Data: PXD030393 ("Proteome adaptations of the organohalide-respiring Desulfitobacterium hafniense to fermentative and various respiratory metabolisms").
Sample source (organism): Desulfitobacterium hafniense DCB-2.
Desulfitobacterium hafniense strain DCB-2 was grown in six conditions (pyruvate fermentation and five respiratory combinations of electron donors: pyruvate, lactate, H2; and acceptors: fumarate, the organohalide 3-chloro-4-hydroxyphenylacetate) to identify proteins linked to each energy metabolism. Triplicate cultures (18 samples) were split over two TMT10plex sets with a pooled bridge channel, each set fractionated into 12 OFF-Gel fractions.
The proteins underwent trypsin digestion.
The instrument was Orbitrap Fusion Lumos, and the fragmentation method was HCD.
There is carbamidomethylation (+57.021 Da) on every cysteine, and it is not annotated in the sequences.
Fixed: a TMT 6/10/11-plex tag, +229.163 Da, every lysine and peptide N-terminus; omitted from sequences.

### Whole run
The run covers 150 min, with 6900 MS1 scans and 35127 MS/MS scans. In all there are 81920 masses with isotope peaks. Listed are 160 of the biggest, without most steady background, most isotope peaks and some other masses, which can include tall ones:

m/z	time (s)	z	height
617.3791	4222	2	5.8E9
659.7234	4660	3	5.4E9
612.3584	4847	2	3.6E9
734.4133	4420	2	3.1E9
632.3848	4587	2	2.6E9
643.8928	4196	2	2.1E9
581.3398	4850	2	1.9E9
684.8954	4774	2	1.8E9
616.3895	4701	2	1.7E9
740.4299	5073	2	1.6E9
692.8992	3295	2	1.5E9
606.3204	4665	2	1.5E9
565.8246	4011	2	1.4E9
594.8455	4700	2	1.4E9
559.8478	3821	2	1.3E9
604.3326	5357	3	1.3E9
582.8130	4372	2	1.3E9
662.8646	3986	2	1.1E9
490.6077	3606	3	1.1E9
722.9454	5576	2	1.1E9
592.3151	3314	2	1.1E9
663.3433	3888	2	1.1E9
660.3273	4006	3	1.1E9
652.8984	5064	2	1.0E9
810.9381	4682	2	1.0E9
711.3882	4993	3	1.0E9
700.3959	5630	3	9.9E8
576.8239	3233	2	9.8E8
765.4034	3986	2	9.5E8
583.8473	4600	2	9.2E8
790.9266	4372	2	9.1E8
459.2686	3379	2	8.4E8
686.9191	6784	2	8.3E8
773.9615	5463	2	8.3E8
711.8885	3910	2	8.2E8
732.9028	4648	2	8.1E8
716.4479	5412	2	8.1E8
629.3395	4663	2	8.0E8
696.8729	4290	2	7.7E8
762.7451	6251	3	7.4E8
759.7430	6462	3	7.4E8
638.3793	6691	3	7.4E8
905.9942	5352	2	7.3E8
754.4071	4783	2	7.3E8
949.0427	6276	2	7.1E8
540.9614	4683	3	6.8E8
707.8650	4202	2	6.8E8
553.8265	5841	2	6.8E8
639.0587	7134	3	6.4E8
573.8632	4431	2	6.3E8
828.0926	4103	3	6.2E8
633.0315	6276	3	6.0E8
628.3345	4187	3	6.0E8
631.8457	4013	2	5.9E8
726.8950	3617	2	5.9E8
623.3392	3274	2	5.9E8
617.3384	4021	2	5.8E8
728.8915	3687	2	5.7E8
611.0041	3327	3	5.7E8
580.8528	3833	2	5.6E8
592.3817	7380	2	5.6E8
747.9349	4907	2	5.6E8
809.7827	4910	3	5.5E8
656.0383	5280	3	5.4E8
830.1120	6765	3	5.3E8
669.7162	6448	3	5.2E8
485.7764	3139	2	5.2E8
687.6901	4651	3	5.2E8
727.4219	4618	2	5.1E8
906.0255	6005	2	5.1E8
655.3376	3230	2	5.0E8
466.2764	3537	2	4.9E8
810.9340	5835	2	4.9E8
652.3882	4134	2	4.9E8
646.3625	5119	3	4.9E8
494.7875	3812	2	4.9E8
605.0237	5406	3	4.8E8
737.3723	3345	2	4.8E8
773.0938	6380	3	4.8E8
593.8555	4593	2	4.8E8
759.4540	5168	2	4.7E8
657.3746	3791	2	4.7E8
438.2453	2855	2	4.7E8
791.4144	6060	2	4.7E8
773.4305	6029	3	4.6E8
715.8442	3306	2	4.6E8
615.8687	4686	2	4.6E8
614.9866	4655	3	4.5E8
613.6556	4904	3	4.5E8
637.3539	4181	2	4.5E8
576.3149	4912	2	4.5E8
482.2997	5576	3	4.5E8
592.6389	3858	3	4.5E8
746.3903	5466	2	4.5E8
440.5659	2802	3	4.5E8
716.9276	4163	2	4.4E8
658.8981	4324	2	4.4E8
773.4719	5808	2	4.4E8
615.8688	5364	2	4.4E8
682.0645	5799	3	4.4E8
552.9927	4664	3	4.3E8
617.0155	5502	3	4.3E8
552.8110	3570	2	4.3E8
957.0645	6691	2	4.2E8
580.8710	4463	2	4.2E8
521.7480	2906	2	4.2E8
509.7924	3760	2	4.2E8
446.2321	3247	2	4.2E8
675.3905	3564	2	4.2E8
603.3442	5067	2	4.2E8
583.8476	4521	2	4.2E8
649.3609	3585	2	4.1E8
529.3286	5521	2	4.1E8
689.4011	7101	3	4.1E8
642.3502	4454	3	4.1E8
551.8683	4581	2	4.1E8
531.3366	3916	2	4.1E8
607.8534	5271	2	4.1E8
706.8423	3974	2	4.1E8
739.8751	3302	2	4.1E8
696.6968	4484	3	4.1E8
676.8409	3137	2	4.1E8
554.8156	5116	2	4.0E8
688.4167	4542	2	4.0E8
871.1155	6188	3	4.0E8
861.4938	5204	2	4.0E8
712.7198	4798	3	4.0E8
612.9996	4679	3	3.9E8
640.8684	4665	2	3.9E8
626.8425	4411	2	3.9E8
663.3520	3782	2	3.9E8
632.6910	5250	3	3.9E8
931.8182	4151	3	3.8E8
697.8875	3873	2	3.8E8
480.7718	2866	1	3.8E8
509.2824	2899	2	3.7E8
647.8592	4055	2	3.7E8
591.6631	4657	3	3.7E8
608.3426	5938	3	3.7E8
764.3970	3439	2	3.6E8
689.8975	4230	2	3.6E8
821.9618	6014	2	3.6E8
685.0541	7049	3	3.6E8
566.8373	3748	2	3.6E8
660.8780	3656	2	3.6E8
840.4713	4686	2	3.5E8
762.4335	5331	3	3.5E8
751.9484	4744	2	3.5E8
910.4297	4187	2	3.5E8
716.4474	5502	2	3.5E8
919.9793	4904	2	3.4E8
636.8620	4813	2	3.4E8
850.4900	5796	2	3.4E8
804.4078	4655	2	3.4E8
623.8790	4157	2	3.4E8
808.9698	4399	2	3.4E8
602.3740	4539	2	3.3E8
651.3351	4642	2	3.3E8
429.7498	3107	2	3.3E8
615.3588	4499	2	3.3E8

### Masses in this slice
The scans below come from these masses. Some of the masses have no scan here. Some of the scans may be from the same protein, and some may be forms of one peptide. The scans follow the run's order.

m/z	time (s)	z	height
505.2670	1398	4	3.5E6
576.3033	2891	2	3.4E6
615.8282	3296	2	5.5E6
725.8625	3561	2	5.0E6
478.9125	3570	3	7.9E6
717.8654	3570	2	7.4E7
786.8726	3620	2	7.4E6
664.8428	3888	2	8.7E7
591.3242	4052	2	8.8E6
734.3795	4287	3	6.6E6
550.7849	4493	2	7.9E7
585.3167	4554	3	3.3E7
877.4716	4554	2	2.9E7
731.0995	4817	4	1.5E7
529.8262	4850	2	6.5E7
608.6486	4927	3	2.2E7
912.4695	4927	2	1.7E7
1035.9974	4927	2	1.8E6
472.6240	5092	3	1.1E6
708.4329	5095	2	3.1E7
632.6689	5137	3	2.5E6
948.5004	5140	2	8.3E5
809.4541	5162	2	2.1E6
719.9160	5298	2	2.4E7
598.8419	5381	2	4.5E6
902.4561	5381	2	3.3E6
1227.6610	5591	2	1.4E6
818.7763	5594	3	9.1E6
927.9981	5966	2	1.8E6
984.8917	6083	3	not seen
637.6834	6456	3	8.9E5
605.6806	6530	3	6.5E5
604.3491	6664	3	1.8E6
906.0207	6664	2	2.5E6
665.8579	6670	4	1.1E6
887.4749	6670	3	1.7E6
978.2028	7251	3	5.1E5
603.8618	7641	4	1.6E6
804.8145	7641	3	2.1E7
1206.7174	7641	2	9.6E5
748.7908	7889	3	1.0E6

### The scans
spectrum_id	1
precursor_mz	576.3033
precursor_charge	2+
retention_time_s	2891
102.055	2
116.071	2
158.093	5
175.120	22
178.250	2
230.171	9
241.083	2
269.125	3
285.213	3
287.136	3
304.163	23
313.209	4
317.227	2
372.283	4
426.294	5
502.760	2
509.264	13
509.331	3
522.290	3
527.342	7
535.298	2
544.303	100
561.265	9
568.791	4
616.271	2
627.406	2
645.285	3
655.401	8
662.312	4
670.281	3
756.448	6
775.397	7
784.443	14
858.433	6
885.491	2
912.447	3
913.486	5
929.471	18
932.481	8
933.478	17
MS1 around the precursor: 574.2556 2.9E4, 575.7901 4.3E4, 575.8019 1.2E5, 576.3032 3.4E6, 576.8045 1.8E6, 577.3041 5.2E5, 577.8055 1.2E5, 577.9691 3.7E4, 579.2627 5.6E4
Assignment: M[Oxidation]LTQEER
Confidence in the match: 99%
Protein: Tryptophanase (tnaA, Q24Q61)
Fragment matches: 102.055 imm. E; 158.093 y1-NH3; 175.120 y1; 230.171 cleaved tag; 287.136 y2-NH3; 304.163 y2; 426.294 b2-CH4SO; 527.342 b3-CH4SO; 544.303 p-CH4SO 2+; 561.265 y4; 645.285 y5-NH3; 655.401 b4-CH4SO; 662.312 y5; 775.397 y6; 784.443 b5-CH4SO; 913.486 b6-CH4SO

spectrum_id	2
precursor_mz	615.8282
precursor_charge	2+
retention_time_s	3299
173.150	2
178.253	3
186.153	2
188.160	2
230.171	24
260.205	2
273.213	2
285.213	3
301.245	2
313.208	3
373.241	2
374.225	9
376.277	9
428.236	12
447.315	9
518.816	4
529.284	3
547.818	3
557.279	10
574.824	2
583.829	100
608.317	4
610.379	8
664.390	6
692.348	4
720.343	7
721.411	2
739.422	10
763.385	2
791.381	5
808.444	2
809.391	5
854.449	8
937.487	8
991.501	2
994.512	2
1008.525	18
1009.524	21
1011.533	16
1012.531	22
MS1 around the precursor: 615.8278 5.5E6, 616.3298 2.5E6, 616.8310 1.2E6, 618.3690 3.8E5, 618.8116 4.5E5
Assignment: M[Oxidation]DSNLIHR
Confidence in the match: 90%
Protein: Transcriptional regulator, TetR family (Dhaf_4542, B8FWP5)
Fragment matches: 230.171 cleaved tag; 428.236 b2-CH4SO; 583.829 p-CH4SO 2+; 721.411 y6-H2O; 739.422 y6; 854.449 y7

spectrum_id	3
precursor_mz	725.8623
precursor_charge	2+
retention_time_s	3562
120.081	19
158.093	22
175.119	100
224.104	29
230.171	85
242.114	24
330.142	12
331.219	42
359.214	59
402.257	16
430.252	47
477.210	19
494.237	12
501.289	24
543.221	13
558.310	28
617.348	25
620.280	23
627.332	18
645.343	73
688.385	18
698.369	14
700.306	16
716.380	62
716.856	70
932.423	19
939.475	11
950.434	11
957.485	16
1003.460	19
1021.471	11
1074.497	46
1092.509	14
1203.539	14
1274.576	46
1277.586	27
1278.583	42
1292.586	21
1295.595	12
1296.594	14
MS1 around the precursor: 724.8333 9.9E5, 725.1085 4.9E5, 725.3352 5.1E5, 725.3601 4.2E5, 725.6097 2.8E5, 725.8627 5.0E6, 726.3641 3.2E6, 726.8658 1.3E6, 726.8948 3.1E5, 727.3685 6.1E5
Assignment: EAAGSAP[Oxidation]QFGDR
Confidence in the match: 70%
Protein: Delta-aminolevulinic acid dehydratase (Dhaf_3351, B8G2L9), if the peptide is right
Fragment matches: 120.081 imm. F; 158.093 y1-NH3; 175.119 y1; 230.171 cleaved tag; 242.114 int. P[Oxidation]Q; 330.142 y3-NH3; 331.219 a1; 359.214 b1; 402.257 a2; 430.252 b2; 477.210 y4-NH3; 494.237 y4; 501.289 b3; 558.310 b4; 617.348 a5; 627.332 b5-H2O; 645.343 b5; 688.385 a6; 698.369 b6-H2O; 716.380 b6; 716.856 p-H2O 2+; 932.423 y9-H2O; 939.475 b8-H2O; 950.434 y9; 957.485 b8; 1003.460 y10-H2O; 1021.471 y10; 1074.497 y11-H2O; 1092.509 y11

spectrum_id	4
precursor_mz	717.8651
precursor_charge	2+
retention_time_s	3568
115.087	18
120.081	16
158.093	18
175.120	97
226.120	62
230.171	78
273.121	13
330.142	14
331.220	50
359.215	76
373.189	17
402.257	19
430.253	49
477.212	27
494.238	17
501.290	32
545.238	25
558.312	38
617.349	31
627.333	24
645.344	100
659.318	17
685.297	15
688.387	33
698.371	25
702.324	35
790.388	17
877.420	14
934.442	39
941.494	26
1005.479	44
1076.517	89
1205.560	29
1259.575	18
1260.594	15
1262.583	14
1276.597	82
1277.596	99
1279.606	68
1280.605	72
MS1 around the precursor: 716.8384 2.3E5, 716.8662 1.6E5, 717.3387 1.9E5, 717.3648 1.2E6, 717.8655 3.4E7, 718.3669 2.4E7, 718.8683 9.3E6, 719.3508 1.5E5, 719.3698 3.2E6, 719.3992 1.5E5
Assignment: EAAGSAPQFGDR
Confidence in the match: 99%
Protein: Delta-aminolevulinic acid dehydratase (Dhaf_3351, B8G2L9)
Fragment matches: 120.081 imm. F; 158.093 y1-NH3; 175.120 y1; 226.120 int. PQ; 230.171 cleaved tag; 273.121 y2-NH3; 330.142 y3-NH3; 331.220 a1; 359.215 b1; 373.189 int. PQF; 402.257 a2; 430.253 b2; 477.212 y4-NH3; 494.238 y4; 501.290 b3; 545.238 int. PQFGD; 558.312 b4; 617.349 a5; 627.333 b5-H2O; 645.344 b5; 698.371 b6-H2O; 702.324 y6-NH3; 790.388 y7; 877.420 y8; 934.442 y9; 941.494 b8; 1005.479 y10; 1076.517 y11

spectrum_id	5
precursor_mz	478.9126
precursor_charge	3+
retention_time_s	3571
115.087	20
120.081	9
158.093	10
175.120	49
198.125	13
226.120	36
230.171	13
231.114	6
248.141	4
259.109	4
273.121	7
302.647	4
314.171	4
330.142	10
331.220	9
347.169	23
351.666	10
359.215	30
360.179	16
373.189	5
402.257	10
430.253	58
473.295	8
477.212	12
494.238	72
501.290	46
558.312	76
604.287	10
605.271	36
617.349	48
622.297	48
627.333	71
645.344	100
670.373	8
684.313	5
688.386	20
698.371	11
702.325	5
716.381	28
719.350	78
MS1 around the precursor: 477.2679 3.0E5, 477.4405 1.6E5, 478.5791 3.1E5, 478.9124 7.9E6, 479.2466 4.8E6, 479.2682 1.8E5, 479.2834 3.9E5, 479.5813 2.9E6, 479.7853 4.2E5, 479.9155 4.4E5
The same neutral mass as scan 4, at another charge and at about the same time. The peaks in common include that scan's b1, b2, b3, b4, b5, y1 and y4.
Assignment: EAAGSAPQFGDR
Confidence in the match: 99%
Protein: Delta-aminolevulinic acid dehydratase (Dhaf_3351, B8G2L9)
Fragment matches: 120.081 imm. F; 158.093 y1-NH3; 175.120 y1; 198.125 int. PQ-CO; 226.120 int. PQ; 230.171 cleaved tag; 273.121 y2-NH3; 302.647 y5-H2O 2+; 330.142 y3-NH3; 331.220 a1; 347.169 y3; 351.666 y6-NH3 2+; 359.215 b1; 360.179 y6 2+; 373.189 int. PQF; 402.257 a2; 430.253 b2; 473.295 a3; 477.212 y4-NH3; 494.238 y4; 501.290 b3; 558.312 b4; 604.287 y5-H2O; 605.271 y5-NH3; 617.349 a5; 622.297 y5; 627.333 b5-H2O; 645.344 b5; 688.386 a6; 698.371 b6-H2O; 702.325 y6-NH3; 716.381 b6; 719.350 y6

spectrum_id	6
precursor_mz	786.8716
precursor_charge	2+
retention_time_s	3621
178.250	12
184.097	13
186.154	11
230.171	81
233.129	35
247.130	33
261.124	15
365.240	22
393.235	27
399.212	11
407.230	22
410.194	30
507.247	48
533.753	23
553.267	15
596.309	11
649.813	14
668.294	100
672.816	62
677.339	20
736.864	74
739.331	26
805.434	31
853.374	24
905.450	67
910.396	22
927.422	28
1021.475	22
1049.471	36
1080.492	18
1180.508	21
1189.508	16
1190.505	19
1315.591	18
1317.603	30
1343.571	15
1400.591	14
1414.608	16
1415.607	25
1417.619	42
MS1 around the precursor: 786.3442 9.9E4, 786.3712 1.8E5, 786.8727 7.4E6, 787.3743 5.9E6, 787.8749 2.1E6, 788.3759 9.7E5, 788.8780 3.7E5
Assignment: no confident match

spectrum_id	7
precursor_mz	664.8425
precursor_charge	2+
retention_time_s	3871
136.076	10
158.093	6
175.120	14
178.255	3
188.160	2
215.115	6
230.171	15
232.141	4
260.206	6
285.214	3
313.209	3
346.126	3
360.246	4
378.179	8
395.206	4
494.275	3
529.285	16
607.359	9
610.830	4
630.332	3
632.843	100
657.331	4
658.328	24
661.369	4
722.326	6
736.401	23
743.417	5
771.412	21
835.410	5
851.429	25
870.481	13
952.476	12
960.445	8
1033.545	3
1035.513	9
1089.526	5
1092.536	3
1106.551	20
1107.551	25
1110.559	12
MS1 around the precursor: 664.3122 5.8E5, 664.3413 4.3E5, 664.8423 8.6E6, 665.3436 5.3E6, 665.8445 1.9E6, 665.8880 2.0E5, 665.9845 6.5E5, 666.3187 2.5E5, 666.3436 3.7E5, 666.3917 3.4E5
Assignment: M[Oxidation]TDEIVYGR
Confidence in the match: 99%
Protein: RNA methyltransferase, TrmH family, group 3 (Dhaf_0401, B8G1U5)
Fragment matches: 136.076 imm. Y; 158.093 y1-NH3; 175.120 y1; 215.115 y2-NH3; 230.171 cleaved tag; 232.141 y2; 346.126 int. TDE; 378.179 y3-NH3; 395.206 y3; 494.275 y4; 529.285 b3-CH4SO; 607.359 y5; 632.843 p-CH4SO 2+; 658.328 b4-CH4SO; 722.326 b4; 736.401 y6; 771.412 b5-CH4SO; 835.410 b5; 851.429 y7; 870.481 b6-CH4SO; 952.476 y8; 1033.545 b7-CH4SO

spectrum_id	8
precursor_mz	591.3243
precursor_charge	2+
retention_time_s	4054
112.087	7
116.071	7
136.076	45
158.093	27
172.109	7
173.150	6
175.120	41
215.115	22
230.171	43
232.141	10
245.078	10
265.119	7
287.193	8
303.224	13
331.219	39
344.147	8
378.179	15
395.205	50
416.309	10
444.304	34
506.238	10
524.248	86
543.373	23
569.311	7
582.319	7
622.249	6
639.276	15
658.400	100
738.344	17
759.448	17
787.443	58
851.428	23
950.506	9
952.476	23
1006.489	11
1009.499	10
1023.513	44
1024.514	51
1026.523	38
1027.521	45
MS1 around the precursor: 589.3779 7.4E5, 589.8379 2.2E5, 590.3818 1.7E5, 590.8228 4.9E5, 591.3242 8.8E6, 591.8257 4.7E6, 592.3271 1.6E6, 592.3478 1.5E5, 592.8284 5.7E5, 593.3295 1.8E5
Against scan 7, the neutral mass is about 147.04 Da lighter. Recurring here: scan 7's y1, y2, y3 and y7.
Assignment: TDEIVYGR
Confidence in the match: 55%
Protein: RNA methyltransferase, TrmH family, group 3 (Dhaf_0401, B8G1U5), if the peptide is right
Fragment matches: 112.087 imm. R-NH3; 136.076 imm. Y; 158.093 y1-NH3; 175.120 y1; 215.115 y2-NH3; 230.171 cleaved tag; 232.141 y2; 303.224 a1; 331.219 b1; 378.179 y3-NH3; 395.205 y3; 582.319 p-H2O 2+; 759.448 a5; 787.443 b5; 851.428 y7; 950.506 b6

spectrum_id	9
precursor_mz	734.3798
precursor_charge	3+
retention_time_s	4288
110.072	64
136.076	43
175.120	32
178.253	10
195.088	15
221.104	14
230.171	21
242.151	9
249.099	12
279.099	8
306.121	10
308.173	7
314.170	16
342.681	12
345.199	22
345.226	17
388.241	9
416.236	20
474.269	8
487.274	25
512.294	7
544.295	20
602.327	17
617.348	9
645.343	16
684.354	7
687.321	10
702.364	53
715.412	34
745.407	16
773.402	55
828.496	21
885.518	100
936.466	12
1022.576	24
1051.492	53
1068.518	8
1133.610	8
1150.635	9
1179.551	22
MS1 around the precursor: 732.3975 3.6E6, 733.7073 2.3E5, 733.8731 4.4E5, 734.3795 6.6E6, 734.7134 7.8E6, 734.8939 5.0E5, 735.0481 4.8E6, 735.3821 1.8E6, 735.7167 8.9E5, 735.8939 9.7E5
Assignment: DAAGTGAYDQHGIIQEAVR
Confidence in the match: 99%
Protein: Delta-aminolevulinic acid dehydratase (Dhaf_3351, B8G2L9)
Fragment matches: 110.072 imm. H; 136.076 imm. Y; 175.120 y1; 195.088 int. HG; 230.171 cleaved tag; 242.151 int. IQ; 279.099 int. YD; 308.173 int. HGI; 345.199 b1; 345.226 y3; 388.241 a2; 416.236 b2; 474.269 y4; 487.274 b3; 544.295 b4; 602.327 y5; 617.348 a5; 645.343 b5; 684.354 b6-H2O; 687.321 b12 2+; 702.364 b6; 715.412 y6; 745.407 a7; 773.402 b7; 828.496 y7; 885.518 y8; 936.466 b8; 1022.576 y9; 1051.492 b9; 1133.610 y10-NH3; 1150.635 y10; 1179.551 b10

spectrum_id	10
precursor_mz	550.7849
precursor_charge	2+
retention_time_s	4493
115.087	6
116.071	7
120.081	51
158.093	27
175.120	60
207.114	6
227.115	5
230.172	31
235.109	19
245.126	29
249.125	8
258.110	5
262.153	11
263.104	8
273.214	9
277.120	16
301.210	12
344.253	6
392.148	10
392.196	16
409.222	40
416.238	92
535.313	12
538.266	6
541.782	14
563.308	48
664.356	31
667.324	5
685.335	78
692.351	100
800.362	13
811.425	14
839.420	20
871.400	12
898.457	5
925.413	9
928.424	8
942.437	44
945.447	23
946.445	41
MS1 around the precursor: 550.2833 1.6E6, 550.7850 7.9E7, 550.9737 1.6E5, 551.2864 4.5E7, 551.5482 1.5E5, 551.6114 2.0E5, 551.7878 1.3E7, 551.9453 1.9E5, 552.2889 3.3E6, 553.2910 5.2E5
Assignment: ADFEFSR
Confidence in the match: 99%
Protein: Tryptophanase (tnaA, Q24Q61)
Fragment matches: 120.081 imm. F; 158.093 y1-NH3; 175.120 y1; 207.114 int. FS-CO; 230.172 cleaved tag; 235.109 int. FS; 245.126 y2-NH3; 249.125 int. FE-CO; 262.153 y2; 263.104 int. DF; 273.214 a1; 277.120 int. FE; 301.210 b1; 392.148 int. DFE; 392.196 y3-NH3; 409.222 y3; 416.238 b2; 535.313 a3; 538.266 y4; 541.782 p-H2O 2+; 563.308 b3; 664.356 a4; 667.324 y5-H2O; 685.335 y5; 692.351 b4; 800.362 y6; 811.425 a5; 839.420 b5

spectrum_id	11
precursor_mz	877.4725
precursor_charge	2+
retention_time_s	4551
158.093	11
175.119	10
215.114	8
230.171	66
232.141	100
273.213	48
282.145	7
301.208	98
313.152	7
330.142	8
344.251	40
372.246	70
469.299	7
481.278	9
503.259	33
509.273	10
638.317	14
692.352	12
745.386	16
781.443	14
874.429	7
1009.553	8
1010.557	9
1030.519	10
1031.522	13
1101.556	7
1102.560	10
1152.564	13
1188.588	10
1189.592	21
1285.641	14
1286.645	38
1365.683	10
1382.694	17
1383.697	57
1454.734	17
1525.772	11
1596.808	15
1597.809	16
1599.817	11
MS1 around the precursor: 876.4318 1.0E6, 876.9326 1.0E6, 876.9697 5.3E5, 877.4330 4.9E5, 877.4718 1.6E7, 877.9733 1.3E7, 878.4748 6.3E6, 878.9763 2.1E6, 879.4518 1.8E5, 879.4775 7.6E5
Assignment: AAPPSAGVEIEGVDGR
Confidence in the match: 99%
Protein: Flagellar hook protein FlgE (Dhaf_4124, B8FTP1)
Fragment matches: 158.093 y1-NH3; 175.119 y1; 215.114 y2-NH3; 230.171 cleaved tag; 232.141 y2; 273.213 a1; 282.145 int. PPS; 301.208 b1; 313.152 int. PSAG; 330.142 y3-NH3; 344.251 a2; 372.246 b2; 469.299 b3; 503.259 y5; 509.273 int. PPSAGV; 745.386 y7; 781.443 b7; 874.429 y8; 1009.553 b9; 1010.557 b9 isotope; 1030.519 y10; 1101.556 y11; 1102.560 y11 isotope; 1188.588 y12; 1285.641 y13; 1382.694 y14

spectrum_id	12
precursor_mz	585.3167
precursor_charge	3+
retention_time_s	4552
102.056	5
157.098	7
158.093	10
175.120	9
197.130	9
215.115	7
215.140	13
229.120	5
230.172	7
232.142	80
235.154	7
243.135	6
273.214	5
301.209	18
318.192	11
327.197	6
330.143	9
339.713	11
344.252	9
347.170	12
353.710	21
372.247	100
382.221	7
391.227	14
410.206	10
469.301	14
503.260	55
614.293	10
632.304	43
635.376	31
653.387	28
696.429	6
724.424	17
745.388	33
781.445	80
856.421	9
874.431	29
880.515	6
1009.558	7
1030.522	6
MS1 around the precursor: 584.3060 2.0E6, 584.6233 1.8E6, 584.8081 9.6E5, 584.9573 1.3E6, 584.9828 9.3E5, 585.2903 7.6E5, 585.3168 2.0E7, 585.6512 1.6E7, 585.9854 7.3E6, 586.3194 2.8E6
Same neutral mass as scan 11, at another charge and at about the same time. The peaks in common include scan 11's b7, b9, y1, y2, y5, y7, y8 and y10.
Assignment: AAPPSAGVEIEGVDGR
Confidence in the match: 99%
Protein: Flagellar hook protein FlgE (Dhaf_4124, B8FTP1)
Fragment matches: 102.056 imm. E; 157.098 int. GV; 158.093 y1-NH3; 175.120 y1; 215.115 y2-NH3; 215.140 int. EI-CO; 229.120 int. VE; 230.172 cleaved tag; 232.142 y2; 243.135 int. EI; 273.214 a1; 301.209 b1; 330.143 y3-NH3; 344.252 a2; 347.170 y3; 372.247 b2; 410.206 int. PPSAG; 469.301 b3; 503.260 y5; 614.293 y6-H2O; 632.304 y6; 635.376 b5-H2O; 653.387 b5; 696.429 a6; 724.424 b6; 745.388 y7; 781.445 b7; 856.421 y8-H2O; 874.431 y8; 880.515 b8; 1009.558 b9; 1030.522 y10

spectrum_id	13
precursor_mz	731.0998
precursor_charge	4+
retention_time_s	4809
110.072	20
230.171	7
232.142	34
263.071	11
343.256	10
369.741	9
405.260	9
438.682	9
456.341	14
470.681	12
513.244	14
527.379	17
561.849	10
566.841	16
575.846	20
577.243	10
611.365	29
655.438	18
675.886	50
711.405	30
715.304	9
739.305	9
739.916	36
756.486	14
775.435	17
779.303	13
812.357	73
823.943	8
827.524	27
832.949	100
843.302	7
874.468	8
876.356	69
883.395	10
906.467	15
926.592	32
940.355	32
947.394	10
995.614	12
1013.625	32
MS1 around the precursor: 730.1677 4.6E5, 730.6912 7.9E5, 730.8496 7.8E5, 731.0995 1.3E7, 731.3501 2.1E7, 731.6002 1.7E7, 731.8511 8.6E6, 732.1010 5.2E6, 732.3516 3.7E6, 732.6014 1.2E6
Assignment: LLAQTAVSHAEAGADM[Oxidation]VAPSDMM[Dioxidation]DGR
Confidence in the match: 50%
Also possible: LLAQTAVSHAEAGADM[Oxidation]VAPSDM[Dioxidation]MDGR 40%
Protein: Delta-aminolevulinic acid dehydratase (Dhaf_3351, B8G2L9)
Fragment matches (top candidate): 110.072 imm. H; 230.171 cleaved tag; 232.142 y2; 263.071 int. DM[Oxidation]; 343.256 b1; 456.341 b2; 470.681 y8 2+; 527.379 b3; 566.841 b9-H2O 2+; 575.846 b9 2+; 611.365 b10 2+; 655.438 b4; 675.886 b11 2+; 711.405 b12 2+; 739.916 b13 2+; 756.486 b5; 775.435 b14 2+; 823.943 b15-H2O 2+; 827.524 b6; 832.949 b15 2+; 843.302 y7; 906.467 b16 2+; 926.592 b7; 940.355 y8; 995.614 b8-H2O; 1013.625 b8

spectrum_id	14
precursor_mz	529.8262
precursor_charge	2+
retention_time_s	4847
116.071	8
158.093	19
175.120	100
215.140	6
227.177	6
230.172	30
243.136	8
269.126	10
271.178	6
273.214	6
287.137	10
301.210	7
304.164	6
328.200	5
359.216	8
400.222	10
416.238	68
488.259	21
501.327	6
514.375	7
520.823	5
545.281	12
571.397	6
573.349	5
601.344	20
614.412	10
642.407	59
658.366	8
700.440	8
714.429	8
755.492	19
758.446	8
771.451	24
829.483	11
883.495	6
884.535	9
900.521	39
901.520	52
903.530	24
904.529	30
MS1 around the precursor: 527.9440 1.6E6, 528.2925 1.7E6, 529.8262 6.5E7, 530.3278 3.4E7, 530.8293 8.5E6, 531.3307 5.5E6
Assignment: EEILGLR
Confidence in the match: 95%
Also possible: EEILGIR 5%
Protein: Transketolase domain protein (Dhaf_4745, B8FYY8)
Fragment matches (top candidate): 158.093 y1-NH3; 175.120 y1; 230.172 cleaved tag; 271.178 y2-NH3; 328.200 y3-NH3; 359.216 b1; 488.259 b2; 520.823 p-H2O 2+; 571.397 y5; 573.349 a3; 601.344 b3; 700.440 y6; 714.429 b4; 771.451 b5; 884.535 b6

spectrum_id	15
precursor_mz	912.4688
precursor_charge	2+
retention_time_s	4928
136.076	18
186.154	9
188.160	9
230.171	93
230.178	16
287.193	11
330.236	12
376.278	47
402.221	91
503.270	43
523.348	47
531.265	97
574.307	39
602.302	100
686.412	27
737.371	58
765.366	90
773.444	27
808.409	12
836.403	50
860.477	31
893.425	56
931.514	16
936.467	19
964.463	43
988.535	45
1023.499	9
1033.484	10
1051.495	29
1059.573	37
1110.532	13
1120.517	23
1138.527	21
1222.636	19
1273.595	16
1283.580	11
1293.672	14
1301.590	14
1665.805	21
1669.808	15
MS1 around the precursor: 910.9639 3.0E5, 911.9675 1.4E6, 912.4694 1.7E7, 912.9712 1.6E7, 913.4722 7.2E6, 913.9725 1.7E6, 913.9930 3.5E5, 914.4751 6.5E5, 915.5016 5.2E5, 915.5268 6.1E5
Assignment: GDEAYAGASSYFK
Confidence in the match: 99%
Protein: Tryptophanase (tnaA, Q24Q61)
Fragment matches: 136.076 imm. Y; 230.171 cleaved tag; 287.193 b1; 376.278 y1; 402.221 b2; 503.270 a3; 523.348 y2; 531.265 b3; 574.307 a4; 602.302 b4; 686.412 y3; 737.371 a5; 765.366 b5; 773.444 y4; 808.409 a6; 836.403 b6; 860.477 y5; 893.425 b7; 931.514 y6; 936.467 a8; 964.463 b8; 988.535 y7; 1023.499 a9; 1033.484 b9-H2O; 1051.495 b9; 1059.573 y8; 1110.532 a10; 1120.517 b10-H2O; 1138.527 b10; 1222.636 y9; 1273.595 a11; 1283.580 b11-H2O; 1293.672 y10; 1301.590 b11

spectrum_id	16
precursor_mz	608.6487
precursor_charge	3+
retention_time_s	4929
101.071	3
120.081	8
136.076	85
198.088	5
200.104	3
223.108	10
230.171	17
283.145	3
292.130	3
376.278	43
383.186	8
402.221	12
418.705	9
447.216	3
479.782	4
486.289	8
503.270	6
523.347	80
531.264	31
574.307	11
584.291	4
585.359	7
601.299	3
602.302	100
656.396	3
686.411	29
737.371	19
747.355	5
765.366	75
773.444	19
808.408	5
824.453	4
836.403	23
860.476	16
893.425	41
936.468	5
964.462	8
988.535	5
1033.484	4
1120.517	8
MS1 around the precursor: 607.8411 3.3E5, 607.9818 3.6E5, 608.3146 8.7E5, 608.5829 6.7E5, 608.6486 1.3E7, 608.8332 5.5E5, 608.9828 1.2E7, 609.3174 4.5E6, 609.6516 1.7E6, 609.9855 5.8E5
The same neutral mass as scan 15, at another charge and at about the same time. The peaks in common include that scan's b7, b8, y1, y2, y3, y4, y5 and y7.
Assignment: GDEAYAGASSYFK
Confidence in the match: 99%
Protein: Tryptophanase (tnaA, Q24Q61)
Fragment matches: 120.081 imm. F; 136.076 imm. Y; 200.104 int. AGA; 230.171 cleaved tag; 292.130 int. YAG; 376.278 y1; 402.221 b2; 503.270 a3; 523.347 y2; 531.264 b3; 574.307 a4; 584.291 b4-H2O; 602.302 b4; 686.411 y3; 737.371 a5; 747.355 b5-H2O; 765.366 b5; 773.444 y4; 808.408 a6; 836.403 b6; 860.476 y5; 893.425 b7; 936.468 a8; 964.462 b8; 988.535 y7; 1033.484 b9-H2O; 1120.517 b10-H2O

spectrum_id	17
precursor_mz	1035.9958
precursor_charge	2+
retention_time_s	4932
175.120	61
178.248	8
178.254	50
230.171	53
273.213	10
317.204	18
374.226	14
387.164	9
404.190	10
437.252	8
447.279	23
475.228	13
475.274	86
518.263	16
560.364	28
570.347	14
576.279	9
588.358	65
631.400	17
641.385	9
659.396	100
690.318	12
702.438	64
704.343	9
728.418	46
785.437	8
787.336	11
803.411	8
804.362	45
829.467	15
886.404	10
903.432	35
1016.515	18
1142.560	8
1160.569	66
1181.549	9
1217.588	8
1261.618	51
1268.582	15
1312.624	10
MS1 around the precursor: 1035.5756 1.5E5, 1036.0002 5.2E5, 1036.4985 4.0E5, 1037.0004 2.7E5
Assignment: AGCWVSGAEAEGTEVYR
Confidence in the match: 90%
Protein: RNA methyltransferase, TrmH family, group 3 (Dhaf_0401, B8G1U5)
Fragment matches: 175.120 y1; 230.171 cleaved tag; 273.213 a1; 437.252 y3; 518.263 b3; 704.343 b4; 803.411 b5; 1181.549 y11; 1268.582 y12

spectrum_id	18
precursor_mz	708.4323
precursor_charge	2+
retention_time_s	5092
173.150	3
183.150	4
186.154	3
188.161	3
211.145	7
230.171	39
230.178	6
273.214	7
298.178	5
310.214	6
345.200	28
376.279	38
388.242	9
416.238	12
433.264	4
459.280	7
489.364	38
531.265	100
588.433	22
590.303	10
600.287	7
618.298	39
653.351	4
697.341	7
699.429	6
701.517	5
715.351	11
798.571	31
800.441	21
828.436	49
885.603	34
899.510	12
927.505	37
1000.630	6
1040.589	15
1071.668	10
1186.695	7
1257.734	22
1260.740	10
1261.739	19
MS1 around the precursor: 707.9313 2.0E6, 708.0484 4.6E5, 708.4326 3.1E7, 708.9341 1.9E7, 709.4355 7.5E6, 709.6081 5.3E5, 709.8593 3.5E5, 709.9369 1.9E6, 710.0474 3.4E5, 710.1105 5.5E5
Assignment: DADSPLVLK
Confidence in the match: 99%
Protein: Tryptophanase (tnaA, Q24Q61)
Fragment matches: 183.150 int. PL-CO; 211.145 int. PL; 230.171 cleaved tag; 298.178 int. SPL; 310.214 int. PLV; 345.200 b1; 376.279 y1; 388.242 a2; 416.238 b2; 489.364 y2; 531.265 b3; 588.433 y3; 590.303 a4; 600.287 b4-H2O; 618.298 b4; 697.341 b5-H2O; 699.429 p-H2O 2+; 701.517 y4; 715.351 b5; 798.571 y5; 800.441 a6; 828.436 b6; 885.603 y6; 899.510 a7; 927.505 b7; 1000.630 y7; 1040.589 b8; 1071.668 y8

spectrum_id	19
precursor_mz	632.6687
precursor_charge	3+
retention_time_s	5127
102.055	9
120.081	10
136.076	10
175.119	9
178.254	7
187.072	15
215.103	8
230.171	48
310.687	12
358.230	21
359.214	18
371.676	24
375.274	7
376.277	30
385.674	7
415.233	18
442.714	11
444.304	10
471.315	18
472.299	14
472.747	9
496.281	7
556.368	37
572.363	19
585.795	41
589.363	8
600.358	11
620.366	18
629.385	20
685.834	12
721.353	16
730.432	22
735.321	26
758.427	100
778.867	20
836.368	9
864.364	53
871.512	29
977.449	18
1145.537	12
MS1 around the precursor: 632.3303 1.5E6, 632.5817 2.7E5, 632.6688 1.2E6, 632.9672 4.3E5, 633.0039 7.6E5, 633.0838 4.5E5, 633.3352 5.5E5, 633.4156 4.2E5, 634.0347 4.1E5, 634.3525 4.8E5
Assignment: ETCDEIVSLPM[Oxidation]K
Confidence in the match: 99%
Protein: RNA methyltransferase, TrmH family, group 3 (Dhaf_0401, B8G1U5)
Fragment matches: 102.055 imm. E; 230.171 cleaved tag; 310.687 y3 2+; 359.214 b1; 376.277 y1; 556.368 y3-CH4SO; 620.366 y3; 735.321 b4; 836.368 a5; 864.364 b5; 977.449 b6; 1145.537 b8-H2O

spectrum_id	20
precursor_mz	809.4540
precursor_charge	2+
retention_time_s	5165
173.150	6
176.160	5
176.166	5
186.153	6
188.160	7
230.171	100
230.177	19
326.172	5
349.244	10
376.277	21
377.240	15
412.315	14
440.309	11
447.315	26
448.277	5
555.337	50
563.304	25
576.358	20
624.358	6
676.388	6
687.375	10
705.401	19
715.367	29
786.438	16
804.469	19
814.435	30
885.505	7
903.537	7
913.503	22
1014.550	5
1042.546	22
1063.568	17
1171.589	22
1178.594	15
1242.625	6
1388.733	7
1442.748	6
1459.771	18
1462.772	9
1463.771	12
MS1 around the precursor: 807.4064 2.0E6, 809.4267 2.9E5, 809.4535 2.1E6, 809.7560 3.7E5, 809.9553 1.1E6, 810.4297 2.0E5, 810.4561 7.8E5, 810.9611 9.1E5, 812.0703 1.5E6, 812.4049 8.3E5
Assignment: PIDCVVEEAK
Confidence in the match: 99%
Protein: Tryptophanase (tnaA, Q24Q61)
Fragment matches: 230.171 cleaved tag; 376.277 y1; 412.315 a2; 440.309 b2; 447.315 y2; 555.337 b3; 576.358 y3; 687.375 a4; 705.401 y4; 715.367 b4; 786.438 a5; 804.469 y5; 814.435 b5; 885.505 a6; 903.537 y6; 913.503 b6; 1014.550 a7; 1042.546 b7; 1063.568 y7; 1171.589 b8; 1178.594 y8; 1242.625 b9

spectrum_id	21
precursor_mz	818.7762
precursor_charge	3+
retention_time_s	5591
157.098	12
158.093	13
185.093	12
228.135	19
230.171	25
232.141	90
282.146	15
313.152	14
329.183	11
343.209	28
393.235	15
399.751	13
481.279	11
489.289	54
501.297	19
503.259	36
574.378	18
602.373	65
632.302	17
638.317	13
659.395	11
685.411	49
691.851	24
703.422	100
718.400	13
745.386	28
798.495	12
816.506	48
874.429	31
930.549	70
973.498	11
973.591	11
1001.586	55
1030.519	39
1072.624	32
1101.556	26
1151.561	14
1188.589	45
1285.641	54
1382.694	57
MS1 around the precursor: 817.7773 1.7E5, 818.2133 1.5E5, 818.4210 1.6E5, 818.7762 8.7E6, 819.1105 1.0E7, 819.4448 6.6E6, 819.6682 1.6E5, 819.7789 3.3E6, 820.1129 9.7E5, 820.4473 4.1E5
Against scan 11, the neutral mass is about 700.38 Da heavier. Recurring here: that scan's y5, y7, y8, y10, y11, y12, y13 and y14. Shifted by that mass: scan 11's b1 to 1001.586 (b8 here), b2 to 1072.624 (b9 here).
Assignment: TGTITLNAAPPSAGVEIEGVDGR
Confidence in the match: 99%
Protein: Flagellar hook protein FlgE (Dhaf_4124, B8FTP1)
Fragment matches: 157.098 int. GV; 158.093 y1-NH3; 185.093 int. PS; 228.135 int. LN; 230.171 cleaved tag; 232.141 y2; 282.146 int. PPS; 313.152 int. PSAG; 329.183 int. TLN; 489.289 b3; 503.259 y5; 574.378 a4; 602.373 b4; 632.302 y6; 685.411 b5-H2O; 691.851 y14 2+; 703.422 b5; 745.386 y7; 798.495 b6-H2O; 816.506 b6; 874.429 y8; 930.549 b7; 973.498 y9; 973.591 a8; 1001.586 b8; 1030.519 y10; 1072.624 b9; 1101.556 y11; 1188.589 y12; 1285.641 y13; 1382.694 y14

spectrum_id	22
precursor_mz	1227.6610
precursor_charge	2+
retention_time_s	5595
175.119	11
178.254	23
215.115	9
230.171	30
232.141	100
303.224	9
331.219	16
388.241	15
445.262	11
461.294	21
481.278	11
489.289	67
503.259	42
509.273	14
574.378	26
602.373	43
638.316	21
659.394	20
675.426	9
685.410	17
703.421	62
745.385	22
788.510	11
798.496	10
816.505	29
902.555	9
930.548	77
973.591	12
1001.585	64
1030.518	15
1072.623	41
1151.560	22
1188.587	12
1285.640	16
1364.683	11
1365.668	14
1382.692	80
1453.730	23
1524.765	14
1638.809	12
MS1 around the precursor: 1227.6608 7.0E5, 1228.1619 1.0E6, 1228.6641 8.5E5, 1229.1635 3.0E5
The same neutral mass as scan 21, at another charge and at about the same time. The peaks in common include scan 21's b9, y2, y5, y7, y10, y12, y13 and y14.
Assignment: TGTITLNAAPPSAGVEIEGVDGR
Confidence in the match: 99%
Protein: Flagellar hook protein FlgE (Dhaf_4124, B8FTP1)
Fragment matches: 175.119 y1; 215.115 y2-NH3; 230.171 cleaved tag; 232.141 y2; 303.224 a1; 331.219 b1; 388.241 b2; 461.294 a3; 489.289 b3; 503.259 y5; 509.273 int. PPSAGV; 574.378 a4; 602.373 b4; 675.426 a5; 685.410 b5-H2O; 703.421 b5; 745.385 y7; 788.510 a6; 798.496 b6-H2O; 816.505 b6; 902.555 a7; 930.548 b7; 973.591 a8; 1001.585 b8; 1030.518 y10; 1072.623 b9; 1188.587 y12; 1285.640 y13; 1364.683 y14-H2O; 1365.668 y14-NH3; 1382.692 y14; 1453.730 y15; 1524.765 y16; 1638.809 y17

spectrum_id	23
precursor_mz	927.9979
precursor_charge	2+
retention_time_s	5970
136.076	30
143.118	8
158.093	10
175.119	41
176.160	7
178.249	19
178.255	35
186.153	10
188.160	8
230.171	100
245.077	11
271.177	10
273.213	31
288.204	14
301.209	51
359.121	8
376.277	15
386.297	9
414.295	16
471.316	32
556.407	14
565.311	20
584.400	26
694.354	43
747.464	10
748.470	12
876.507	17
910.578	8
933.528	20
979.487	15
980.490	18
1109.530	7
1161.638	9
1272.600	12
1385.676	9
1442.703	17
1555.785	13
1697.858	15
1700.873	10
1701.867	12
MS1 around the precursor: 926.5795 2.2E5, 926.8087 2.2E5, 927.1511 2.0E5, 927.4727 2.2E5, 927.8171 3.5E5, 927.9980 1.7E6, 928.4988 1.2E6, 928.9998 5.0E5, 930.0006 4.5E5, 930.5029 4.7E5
Assignment: AIGLYEGIDENYLR
Confidence in the match: 99%
Protein: Tryptophanase (tnaA, Q24Q61)
Fragment matches: 136.076 imm. Y; 158.093 y1-NH3; 175.119 y1; 230.171 cleaved tag; 245.077 int. DE; 271.177 y2-NH3; 273.213 a1; 288.204 y2; 301.209 b1; 359.121 int. DEN; 386.297 a2; 414.295 b2; 471.316 b3; 556.407 a4; 565.311 y4; 584.400 b4; 694.354 y5; 747.464 b5; 876.507 b6; 933.528 b7; 979.487 y8; 980.490 y8 isotope; 1161.638 b9

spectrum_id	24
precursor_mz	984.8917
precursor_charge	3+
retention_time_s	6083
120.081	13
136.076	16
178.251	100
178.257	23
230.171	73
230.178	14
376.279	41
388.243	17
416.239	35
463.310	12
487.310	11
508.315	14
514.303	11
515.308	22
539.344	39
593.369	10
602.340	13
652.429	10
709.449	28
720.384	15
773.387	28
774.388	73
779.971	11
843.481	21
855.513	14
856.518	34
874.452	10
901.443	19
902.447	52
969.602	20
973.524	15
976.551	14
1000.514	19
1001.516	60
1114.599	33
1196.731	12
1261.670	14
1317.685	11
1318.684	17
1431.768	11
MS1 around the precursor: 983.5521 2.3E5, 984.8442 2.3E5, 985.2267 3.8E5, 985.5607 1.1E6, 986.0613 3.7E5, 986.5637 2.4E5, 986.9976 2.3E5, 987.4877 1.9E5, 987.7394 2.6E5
Assignment: AKLDEVTIDGN[Deamidated]GIISGIYSNGK
Confidence in the match: 45%
Also possible: AKLDEVTIDGNGIISGIYSN[Deamidated]GK 15%
Protein: Flagellar hook protein FlgE (Dhaf_4124, B8FTP1), if the peptide is right
Fragment matches (top candidate): 136.076 imm. Y; 230.171 cleaved tag; 376.279 y1; 508.315 b5 2+

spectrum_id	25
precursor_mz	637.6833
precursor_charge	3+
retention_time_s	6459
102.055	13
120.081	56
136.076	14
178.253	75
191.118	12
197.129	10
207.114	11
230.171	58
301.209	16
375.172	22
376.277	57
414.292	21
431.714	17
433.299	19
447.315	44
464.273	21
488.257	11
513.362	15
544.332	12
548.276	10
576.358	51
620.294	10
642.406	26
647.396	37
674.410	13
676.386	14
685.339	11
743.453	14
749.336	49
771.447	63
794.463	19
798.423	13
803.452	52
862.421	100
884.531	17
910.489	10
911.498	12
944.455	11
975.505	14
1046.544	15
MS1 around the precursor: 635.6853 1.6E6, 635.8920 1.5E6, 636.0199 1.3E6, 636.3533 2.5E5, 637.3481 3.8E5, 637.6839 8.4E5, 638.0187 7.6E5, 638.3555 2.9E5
Assignment: NM[Oxidation]EELLAAFAEAK
Confidence in the match: 99%
Protein: Transketolase domain protein (Dhaf_4745, B8FYY8)
Fragment matches: 102.055 imm. E; 120.081 imm. F; 230.171 cleaved tag; 376.277 y1; 447.315 y2; 576.358 y3; 620.294 b3; 647.396 y4; 685.339 b4-CH4SO; 749.336 b4; 794.463 y5; 798.423 b5-CH4SO; 862.421 b5; 975.505 b6; 1046.544 b7

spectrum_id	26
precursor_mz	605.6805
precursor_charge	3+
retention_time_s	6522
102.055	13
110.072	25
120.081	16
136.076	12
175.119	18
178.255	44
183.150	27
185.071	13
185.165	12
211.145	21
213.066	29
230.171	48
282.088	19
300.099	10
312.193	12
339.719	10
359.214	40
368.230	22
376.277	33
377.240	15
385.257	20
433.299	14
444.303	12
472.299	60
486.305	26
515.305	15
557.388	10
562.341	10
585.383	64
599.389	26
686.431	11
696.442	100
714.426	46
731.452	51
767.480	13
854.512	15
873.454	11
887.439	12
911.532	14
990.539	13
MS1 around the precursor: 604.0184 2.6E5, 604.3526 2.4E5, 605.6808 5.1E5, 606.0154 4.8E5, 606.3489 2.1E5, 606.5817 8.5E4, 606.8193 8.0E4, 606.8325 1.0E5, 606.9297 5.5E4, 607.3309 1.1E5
Assignment: EILEW[Trp->Kynurenin]GSAPLTPLR
Confidence in the match: 90%
Protein: Flagellar hook protein FlgE (Dhaf_4124, B8FTP1)
Fragment matches: 102.055 imm. E; 175.119 y1; 183.150 int. PL-CO; 211.145 int. PL; 230.171 cleaved tag; 312.193 int. PLT; 339.719 y6-H2O 2+; 359.214 b1; 368.230 y3-NH3; 385.257 y3; 444.303 a2; 472.299 b2; 486.305 y4; 557.388 a3; 585.383 b3; 599.389 y5; 686.431 a4; 696.442 y6; 714.426 b4; 767.480 y7; 854.512 y8; 911.532 y9

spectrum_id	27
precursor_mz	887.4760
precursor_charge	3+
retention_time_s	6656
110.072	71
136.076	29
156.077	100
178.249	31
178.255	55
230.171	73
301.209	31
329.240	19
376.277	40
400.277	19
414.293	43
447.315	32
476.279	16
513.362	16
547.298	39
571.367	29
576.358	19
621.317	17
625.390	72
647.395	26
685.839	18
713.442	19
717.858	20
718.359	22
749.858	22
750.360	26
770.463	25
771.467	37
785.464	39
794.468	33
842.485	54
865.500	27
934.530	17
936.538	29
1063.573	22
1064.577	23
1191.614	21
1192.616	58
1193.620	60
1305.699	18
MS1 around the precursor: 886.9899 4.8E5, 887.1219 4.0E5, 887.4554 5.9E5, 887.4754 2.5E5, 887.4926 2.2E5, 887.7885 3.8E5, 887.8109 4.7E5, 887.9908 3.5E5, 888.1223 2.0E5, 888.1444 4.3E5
Against scan 25, this peptide measures about 749.38 Da heavier. The peaks in common include scan 25's y1, y2, y3, y4 and y5.
Assignment: VIEVDGHNM[Oxidation]EELLAAFAEAK
Confidence in the match: 99%
Protein: Transketolase domain protein (Dhaf_4745, B8FYY8)
Fragment matches: 110.072 imm. H; 230.171 cleaved tag; 329.240 b1; 376.277 y1; 447.315 y2; 547.298 b8 2+; 571.367 b3; 576.358 y3; 647.395 y4; 749.858 b11 2+; 750.360 b11 2+ isotope; 785.464 b5; 794.468 y5; 842.485 b6; 865.500 y6; 936.538 y7

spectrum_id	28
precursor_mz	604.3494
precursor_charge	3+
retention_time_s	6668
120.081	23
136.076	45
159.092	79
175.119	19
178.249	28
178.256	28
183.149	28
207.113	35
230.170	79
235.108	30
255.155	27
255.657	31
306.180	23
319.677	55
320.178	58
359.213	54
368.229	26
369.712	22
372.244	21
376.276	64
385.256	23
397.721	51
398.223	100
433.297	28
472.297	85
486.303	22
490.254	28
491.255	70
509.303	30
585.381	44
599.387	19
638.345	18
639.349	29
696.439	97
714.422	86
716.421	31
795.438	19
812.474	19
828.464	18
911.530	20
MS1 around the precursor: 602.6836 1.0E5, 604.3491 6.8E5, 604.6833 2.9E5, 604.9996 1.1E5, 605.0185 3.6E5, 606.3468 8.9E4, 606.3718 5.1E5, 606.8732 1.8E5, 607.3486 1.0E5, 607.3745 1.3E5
Relative to scan 26, the neutral mass is about 3.99 Da lighter. Recurring here: scan 26's b3, b4, y1, y3, y4, y5, y6 and y9.
Assignment: EILEWGSAPLTPLR
Confidence in the match: 99%
Protein: Flagellar hook protein FlgE (Dhaf_4124, B8FTP1)
Fragment matches: 159.092 imm. W; 175.119 y1; 230.170 cleaved tag; 359.213 b1; 368.229 y3-NH3; 385.256 y3; 472.297 b2; 486.303 y4; 585.381 b3; 599.387 y5; 696.439 y6; 714.422 b4; 911.530 y9

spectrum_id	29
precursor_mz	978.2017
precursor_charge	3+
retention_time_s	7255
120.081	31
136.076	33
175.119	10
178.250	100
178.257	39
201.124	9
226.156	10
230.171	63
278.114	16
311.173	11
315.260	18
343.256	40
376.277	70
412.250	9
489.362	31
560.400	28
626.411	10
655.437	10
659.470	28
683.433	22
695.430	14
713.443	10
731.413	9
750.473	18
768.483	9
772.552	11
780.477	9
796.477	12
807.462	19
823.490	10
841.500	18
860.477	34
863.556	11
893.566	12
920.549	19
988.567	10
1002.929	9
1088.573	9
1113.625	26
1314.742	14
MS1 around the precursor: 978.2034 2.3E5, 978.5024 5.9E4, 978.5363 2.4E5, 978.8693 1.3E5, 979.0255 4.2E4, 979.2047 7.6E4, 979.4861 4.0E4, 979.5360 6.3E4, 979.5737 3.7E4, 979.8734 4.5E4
Assignment: IPVSSM[Oxidation]PGVYNYSLDEYIVALK
Confidence in the match: 90%
Protein: Delta-aminolevulinic acid dehydratase (Dhaf_3351, B8G2L9)
Fragment matches: 136.076 imm. Y; 201.124 int. SL; 230.171 cleaved tag; 278.114 int. YN; 315.260 a1; 343.256 b1; 376.277 y1; 489.362 y2; 560.400 y3; 626.411 b4; 659.470 y4; 695.430 b5-H2O; 713.443 b5; 772.552 y5; 796.477 b6-CH4SO; 860.477 b6; 1113.625 b9

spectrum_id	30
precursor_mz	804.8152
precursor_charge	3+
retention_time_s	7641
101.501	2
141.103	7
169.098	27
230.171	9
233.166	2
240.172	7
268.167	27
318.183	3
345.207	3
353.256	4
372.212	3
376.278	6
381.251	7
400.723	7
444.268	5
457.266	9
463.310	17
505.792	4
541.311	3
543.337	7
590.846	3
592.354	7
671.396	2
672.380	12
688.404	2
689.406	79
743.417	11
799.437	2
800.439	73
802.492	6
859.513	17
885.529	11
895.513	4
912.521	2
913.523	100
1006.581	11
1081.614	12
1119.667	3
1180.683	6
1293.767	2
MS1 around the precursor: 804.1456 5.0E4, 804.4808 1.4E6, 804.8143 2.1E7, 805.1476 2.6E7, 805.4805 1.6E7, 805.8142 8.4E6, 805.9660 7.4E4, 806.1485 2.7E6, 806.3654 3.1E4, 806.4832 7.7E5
Assignment: DVVEAGIPAVLLFGLPESK
Confidence in the match: 99%
Protein: Delta-aminolevulinic acid dehydratase (Dhaf_3351, B8G2L9)
Fragment matches: 141.103 int. PA-CO; 169.098 int. PA; 230.171 cleaved tag; 268.167 int. GIP; 318.183 int. LFG; 345.207 y4 2+; 376.278 y1; 381.251 int. IPAV; 444.268 b2; 463.310 y2; 543.337 b3; 592.354 y3; 671.396 y4-H2O; 672.380 b4; 689.406 y4; 743.417 b5; 800.439 b6; 802.492 y5; 859.513 y6; 885.529 a7; 895.513 b7-H2O; 913.523 b7; 1006.581 y7; 1081.614 b9; 1119.667 y8; 1180.683 b10; 1293.767 b11

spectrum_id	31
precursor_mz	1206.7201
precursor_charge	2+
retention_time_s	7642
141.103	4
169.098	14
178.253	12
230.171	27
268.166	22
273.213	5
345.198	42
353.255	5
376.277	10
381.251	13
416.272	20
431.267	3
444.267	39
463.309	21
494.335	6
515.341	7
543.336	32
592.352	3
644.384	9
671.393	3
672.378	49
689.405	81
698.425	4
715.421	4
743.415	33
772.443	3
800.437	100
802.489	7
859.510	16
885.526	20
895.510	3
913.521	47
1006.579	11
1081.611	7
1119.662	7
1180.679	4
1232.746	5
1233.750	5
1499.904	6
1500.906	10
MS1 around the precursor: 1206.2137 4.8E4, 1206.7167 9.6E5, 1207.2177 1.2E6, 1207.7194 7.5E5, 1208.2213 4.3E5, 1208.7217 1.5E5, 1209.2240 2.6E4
Same neutral mass as scan 30, at another charge and at about the same time. The peaks in common include scan 30's y1, y2, y3, y4, y5, y6, y7 and y8.
Assignment: DVVEAGIPAVLLFGLPESK
Confidence in the match: 99%
Protein: Delta-aminolevulinic acid dehydratase (Dhaf_3351, B8G2L9)
Fragment matches: 141.103 int. PA-CO; 169.098 int. PA; 230.171 cleaved tag; 268.166 int. GIP; 345.198 b1; 376.277 y1; 381.251 int. IPAV; 416.272 a2; 431.267 int. LLFG; 444.267 b2; 463.309 y2; 494.335 int. PAVLL; 515.341 a3; 543.336 b3; 592.352 y3; 644.384 a4; 671.393 y4-H2O; 672.378 b4; 689.405 y4; 715.421 a5; 743.415 b5; 772.443 a6; 800.437 b6; 802.489 y5; 859.510 y6; 885.526 a7; 895.510 b7-H2O; 913.521 b7; 1006.579 y7; 1081.611 b9; 1119.662 y8; 1180.679 b10; 1232.746 y9; 1233.750 y9 isotope; 1499.904 y12; 1500.906 y12 isotope

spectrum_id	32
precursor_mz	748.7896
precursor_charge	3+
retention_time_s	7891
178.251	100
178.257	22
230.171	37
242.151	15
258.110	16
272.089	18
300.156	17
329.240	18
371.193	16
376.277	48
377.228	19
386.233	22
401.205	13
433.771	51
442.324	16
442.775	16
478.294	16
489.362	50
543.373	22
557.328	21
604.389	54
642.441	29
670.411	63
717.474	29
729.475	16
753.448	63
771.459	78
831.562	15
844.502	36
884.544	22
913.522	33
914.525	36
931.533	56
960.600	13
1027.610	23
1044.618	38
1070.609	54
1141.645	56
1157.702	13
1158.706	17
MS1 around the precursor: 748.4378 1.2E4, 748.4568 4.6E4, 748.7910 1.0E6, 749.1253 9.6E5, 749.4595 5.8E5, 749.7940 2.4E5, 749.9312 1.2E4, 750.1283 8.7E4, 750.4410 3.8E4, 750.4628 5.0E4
Assignment: VITVSDSLLQELIDLK
Confidence in the match: 99%
Protein: Flagellar hook protein FlgE (Dhaf_4124, B8FTP1)
Fragment matches: 230.171 cleaved tag; 329.240 b1; 371.193 int. LQE; 376.277 y1; 442.324 b2; 489.362 y2; 543.373 b3; 604.389 y3; 642.441 b4; 717.474 y4; 729.475 b5; 844.502 b6; 913.522 b7-H2O; 914.525 b7-H2O isotope; 931.533 b7; 1044.618 b8; 1157.702 b9; 1158.706 b9 isotope

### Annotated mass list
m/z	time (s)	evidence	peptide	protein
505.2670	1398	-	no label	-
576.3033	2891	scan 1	M[Oxidation]LTQEER	tnaA
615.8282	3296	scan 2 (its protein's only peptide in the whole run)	M[Oxidation]DSNLIHR	Transcriptional regulator, TetR family (B8FWP5) (rests on one peptide)
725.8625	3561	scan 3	EAAGSAP[Oxidation]QFGDR (uncertain)	Delta-aminolevulinic acid dehydratase (B8G2L9), if the peptide is right
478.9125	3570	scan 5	EAAGSAPQFGDR	Delta-aminolevulinic acid dehydratase (B8G2L9)
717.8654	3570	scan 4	EAAGSAPQFGDR	Delta-aminolevulinic acid dehydratase (B8G2L9)
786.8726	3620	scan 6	no label	-
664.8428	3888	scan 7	M[Oxidation]TDEIVYGR	RNA methyltransferase, TrmH family, group 3 (B8G1U5)
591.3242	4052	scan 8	TDEIVYGR (uncertain)	RNA methyltransferase, TrmH family, group 3 (B8G1U5), if the peptide is right
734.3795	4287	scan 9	DAAGTGAYDQHGIIQEAVR	Delta-aminolevulinic acid dehydratase (B8G2L9)
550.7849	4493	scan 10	ADFEFSR	tnaA
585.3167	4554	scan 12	AAPPSAGVEIEGVDGR	Flagellar hook protein FlgE (B8FTP1)
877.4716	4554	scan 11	AAPPSAGVEIEGVDGR	Flagellar hook protein FlgE (B8FTP1)
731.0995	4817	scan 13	LLAQTAVSHAEAGADM[Oxidation]VAPSDMM[Dioxidation]DGR (site uncertain)	Delta-aminolevulinic acid dehydratase (B8G2L9)
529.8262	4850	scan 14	EEILGLR	Transketolase domain protein (B8FYY8)
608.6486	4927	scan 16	GDEAYAGASSYFK	tnaA
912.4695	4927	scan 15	GDEAYAGASSYFK	tnaA
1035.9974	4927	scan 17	AGCWVSGAEAEGTEVYR	RNA methyltransferase, TrmH family, group 3 (B8G1U5)
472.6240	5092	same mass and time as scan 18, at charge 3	DADSPLVLK	tnaA
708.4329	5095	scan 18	DADSPLVLK	tnaA
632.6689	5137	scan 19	ETCDEIVSLPM[Oxidation]K	RNA methyltransferase, TrmH family, group 3 (B8G1U5)
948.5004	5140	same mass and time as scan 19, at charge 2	ETCDEIVSLPM[Oxidation]K	RNA methyltransferase, TrmH family, group 3 (B8G1U5)
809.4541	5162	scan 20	PIDCVVEEAK	tnaA
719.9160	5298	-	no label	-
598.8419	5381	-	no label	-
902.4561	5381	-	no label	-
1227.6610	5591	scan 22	TGTITLNAAPPSAGVEIEGVDGR	Flagellar hook protein FlgE (B8FTP1)
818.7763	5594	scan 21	TGTITLNAAPPSAGVEIEGVDGR	Flagellar hook protein FlgE (B8FTP1)
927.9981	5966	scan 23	AIGLYEGIDENYLR	tnaA
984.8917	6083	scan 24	AKLDEVTIDGN[Deamidated]GIISGIYSNGK (only a guess)	Flagellar hook protein FlgE (B8FTP1), if the peptide is right
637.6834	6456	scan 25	NM[Oxidation]EELLAAFAEAK	Transketolase domain protein (B8FYY8)
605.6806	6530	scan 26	EILEW[Trp->Kynurenin]GSAPLTPLR	Flagellar hook protein FlgE (B8FTP1)
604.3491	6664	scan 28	EILEWGSAPLTPLR	Flagellar hook protein FlgE (B8FTP1)
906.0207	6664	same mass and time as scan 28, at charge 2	EILEWGSAPLTPLR	Flagellar hook protein FlgE (B8FTP1)
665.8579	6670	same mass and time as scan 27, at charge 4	VIEVDGHNM[Oxidation]EELLAAFAEAK	Transketolase domain protein (B8FYY8)
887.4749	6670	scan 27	VIEVDGHNM[Oxidation]EELLAAFAEAK	Transketolase domain protein (B8FYY8)
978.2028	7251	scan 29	IPVSSM[Oxidation]PGVYNYSLDEYIVALK	Delta-aminolevulinic acid dehydratase (B8G2L9)
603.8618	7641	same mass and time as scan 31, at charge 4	DVVEAGIPAVLLFGLPESK	Delta-aminolevulinic acid dehydratase (B8G2L9)
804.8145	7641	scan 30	DVVEAGIPAVLLFGLPESK	Delta-aminolevulinic acid dehydratase (B8G2L9)
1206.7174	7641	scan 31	DVVEAGIPAVLLFGLPESK	Delta-aminolevulinic acid dehydratase (B8G2L9)
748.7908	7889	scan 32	VITVSDSLLQELIDLK	Flagellar hook protein FlgE (B8FTP1)

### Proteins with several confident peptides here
- Scans 1, 10, 15, 16, 18, 20 and 23: 6 peptides of Tryptophanase (tnaA, Q24Q61). These scans cover residues 25-31, 74-86, 144-153, 278-286, 312-325 and 407-413 of its 467 residues.
- Scans 4, 5, 9, 13, 29, 30 and 31: 5 peptides of Delta-aminolevulinic acid dehydratase (Dhaf_3351, B8G2L9). These scans cover residues 44-103, 145-170 and 205-216 of its 326 residues. Scan 3 may belong here too.
- Scans 7, 17 and 19: 3 peptides of RNA methyltransferase, TrmH family, group 3 (Dhaf_0401, B8G1U5). These scans cover residues 1-9, 168-184 and 208-219 of its 246 residues. Scan 8 may belong here too.
- Scans 11, 12, 21, 22, 26, 28 and 32: 4 peptides of Flagellar hook protein FlgE (Dhaf_4124, B8FTP1). These scans cover residues 146-159, 280-302 and 409-424 of its 426 residues. Scan 24 may belong here too.
- Scans 14, 25 and 27: 3 peptides of Transketolase domain protein (Dhaf_4745, B8FYY8). These scans cover residues 87-93 and 205-224 of its 277 residues.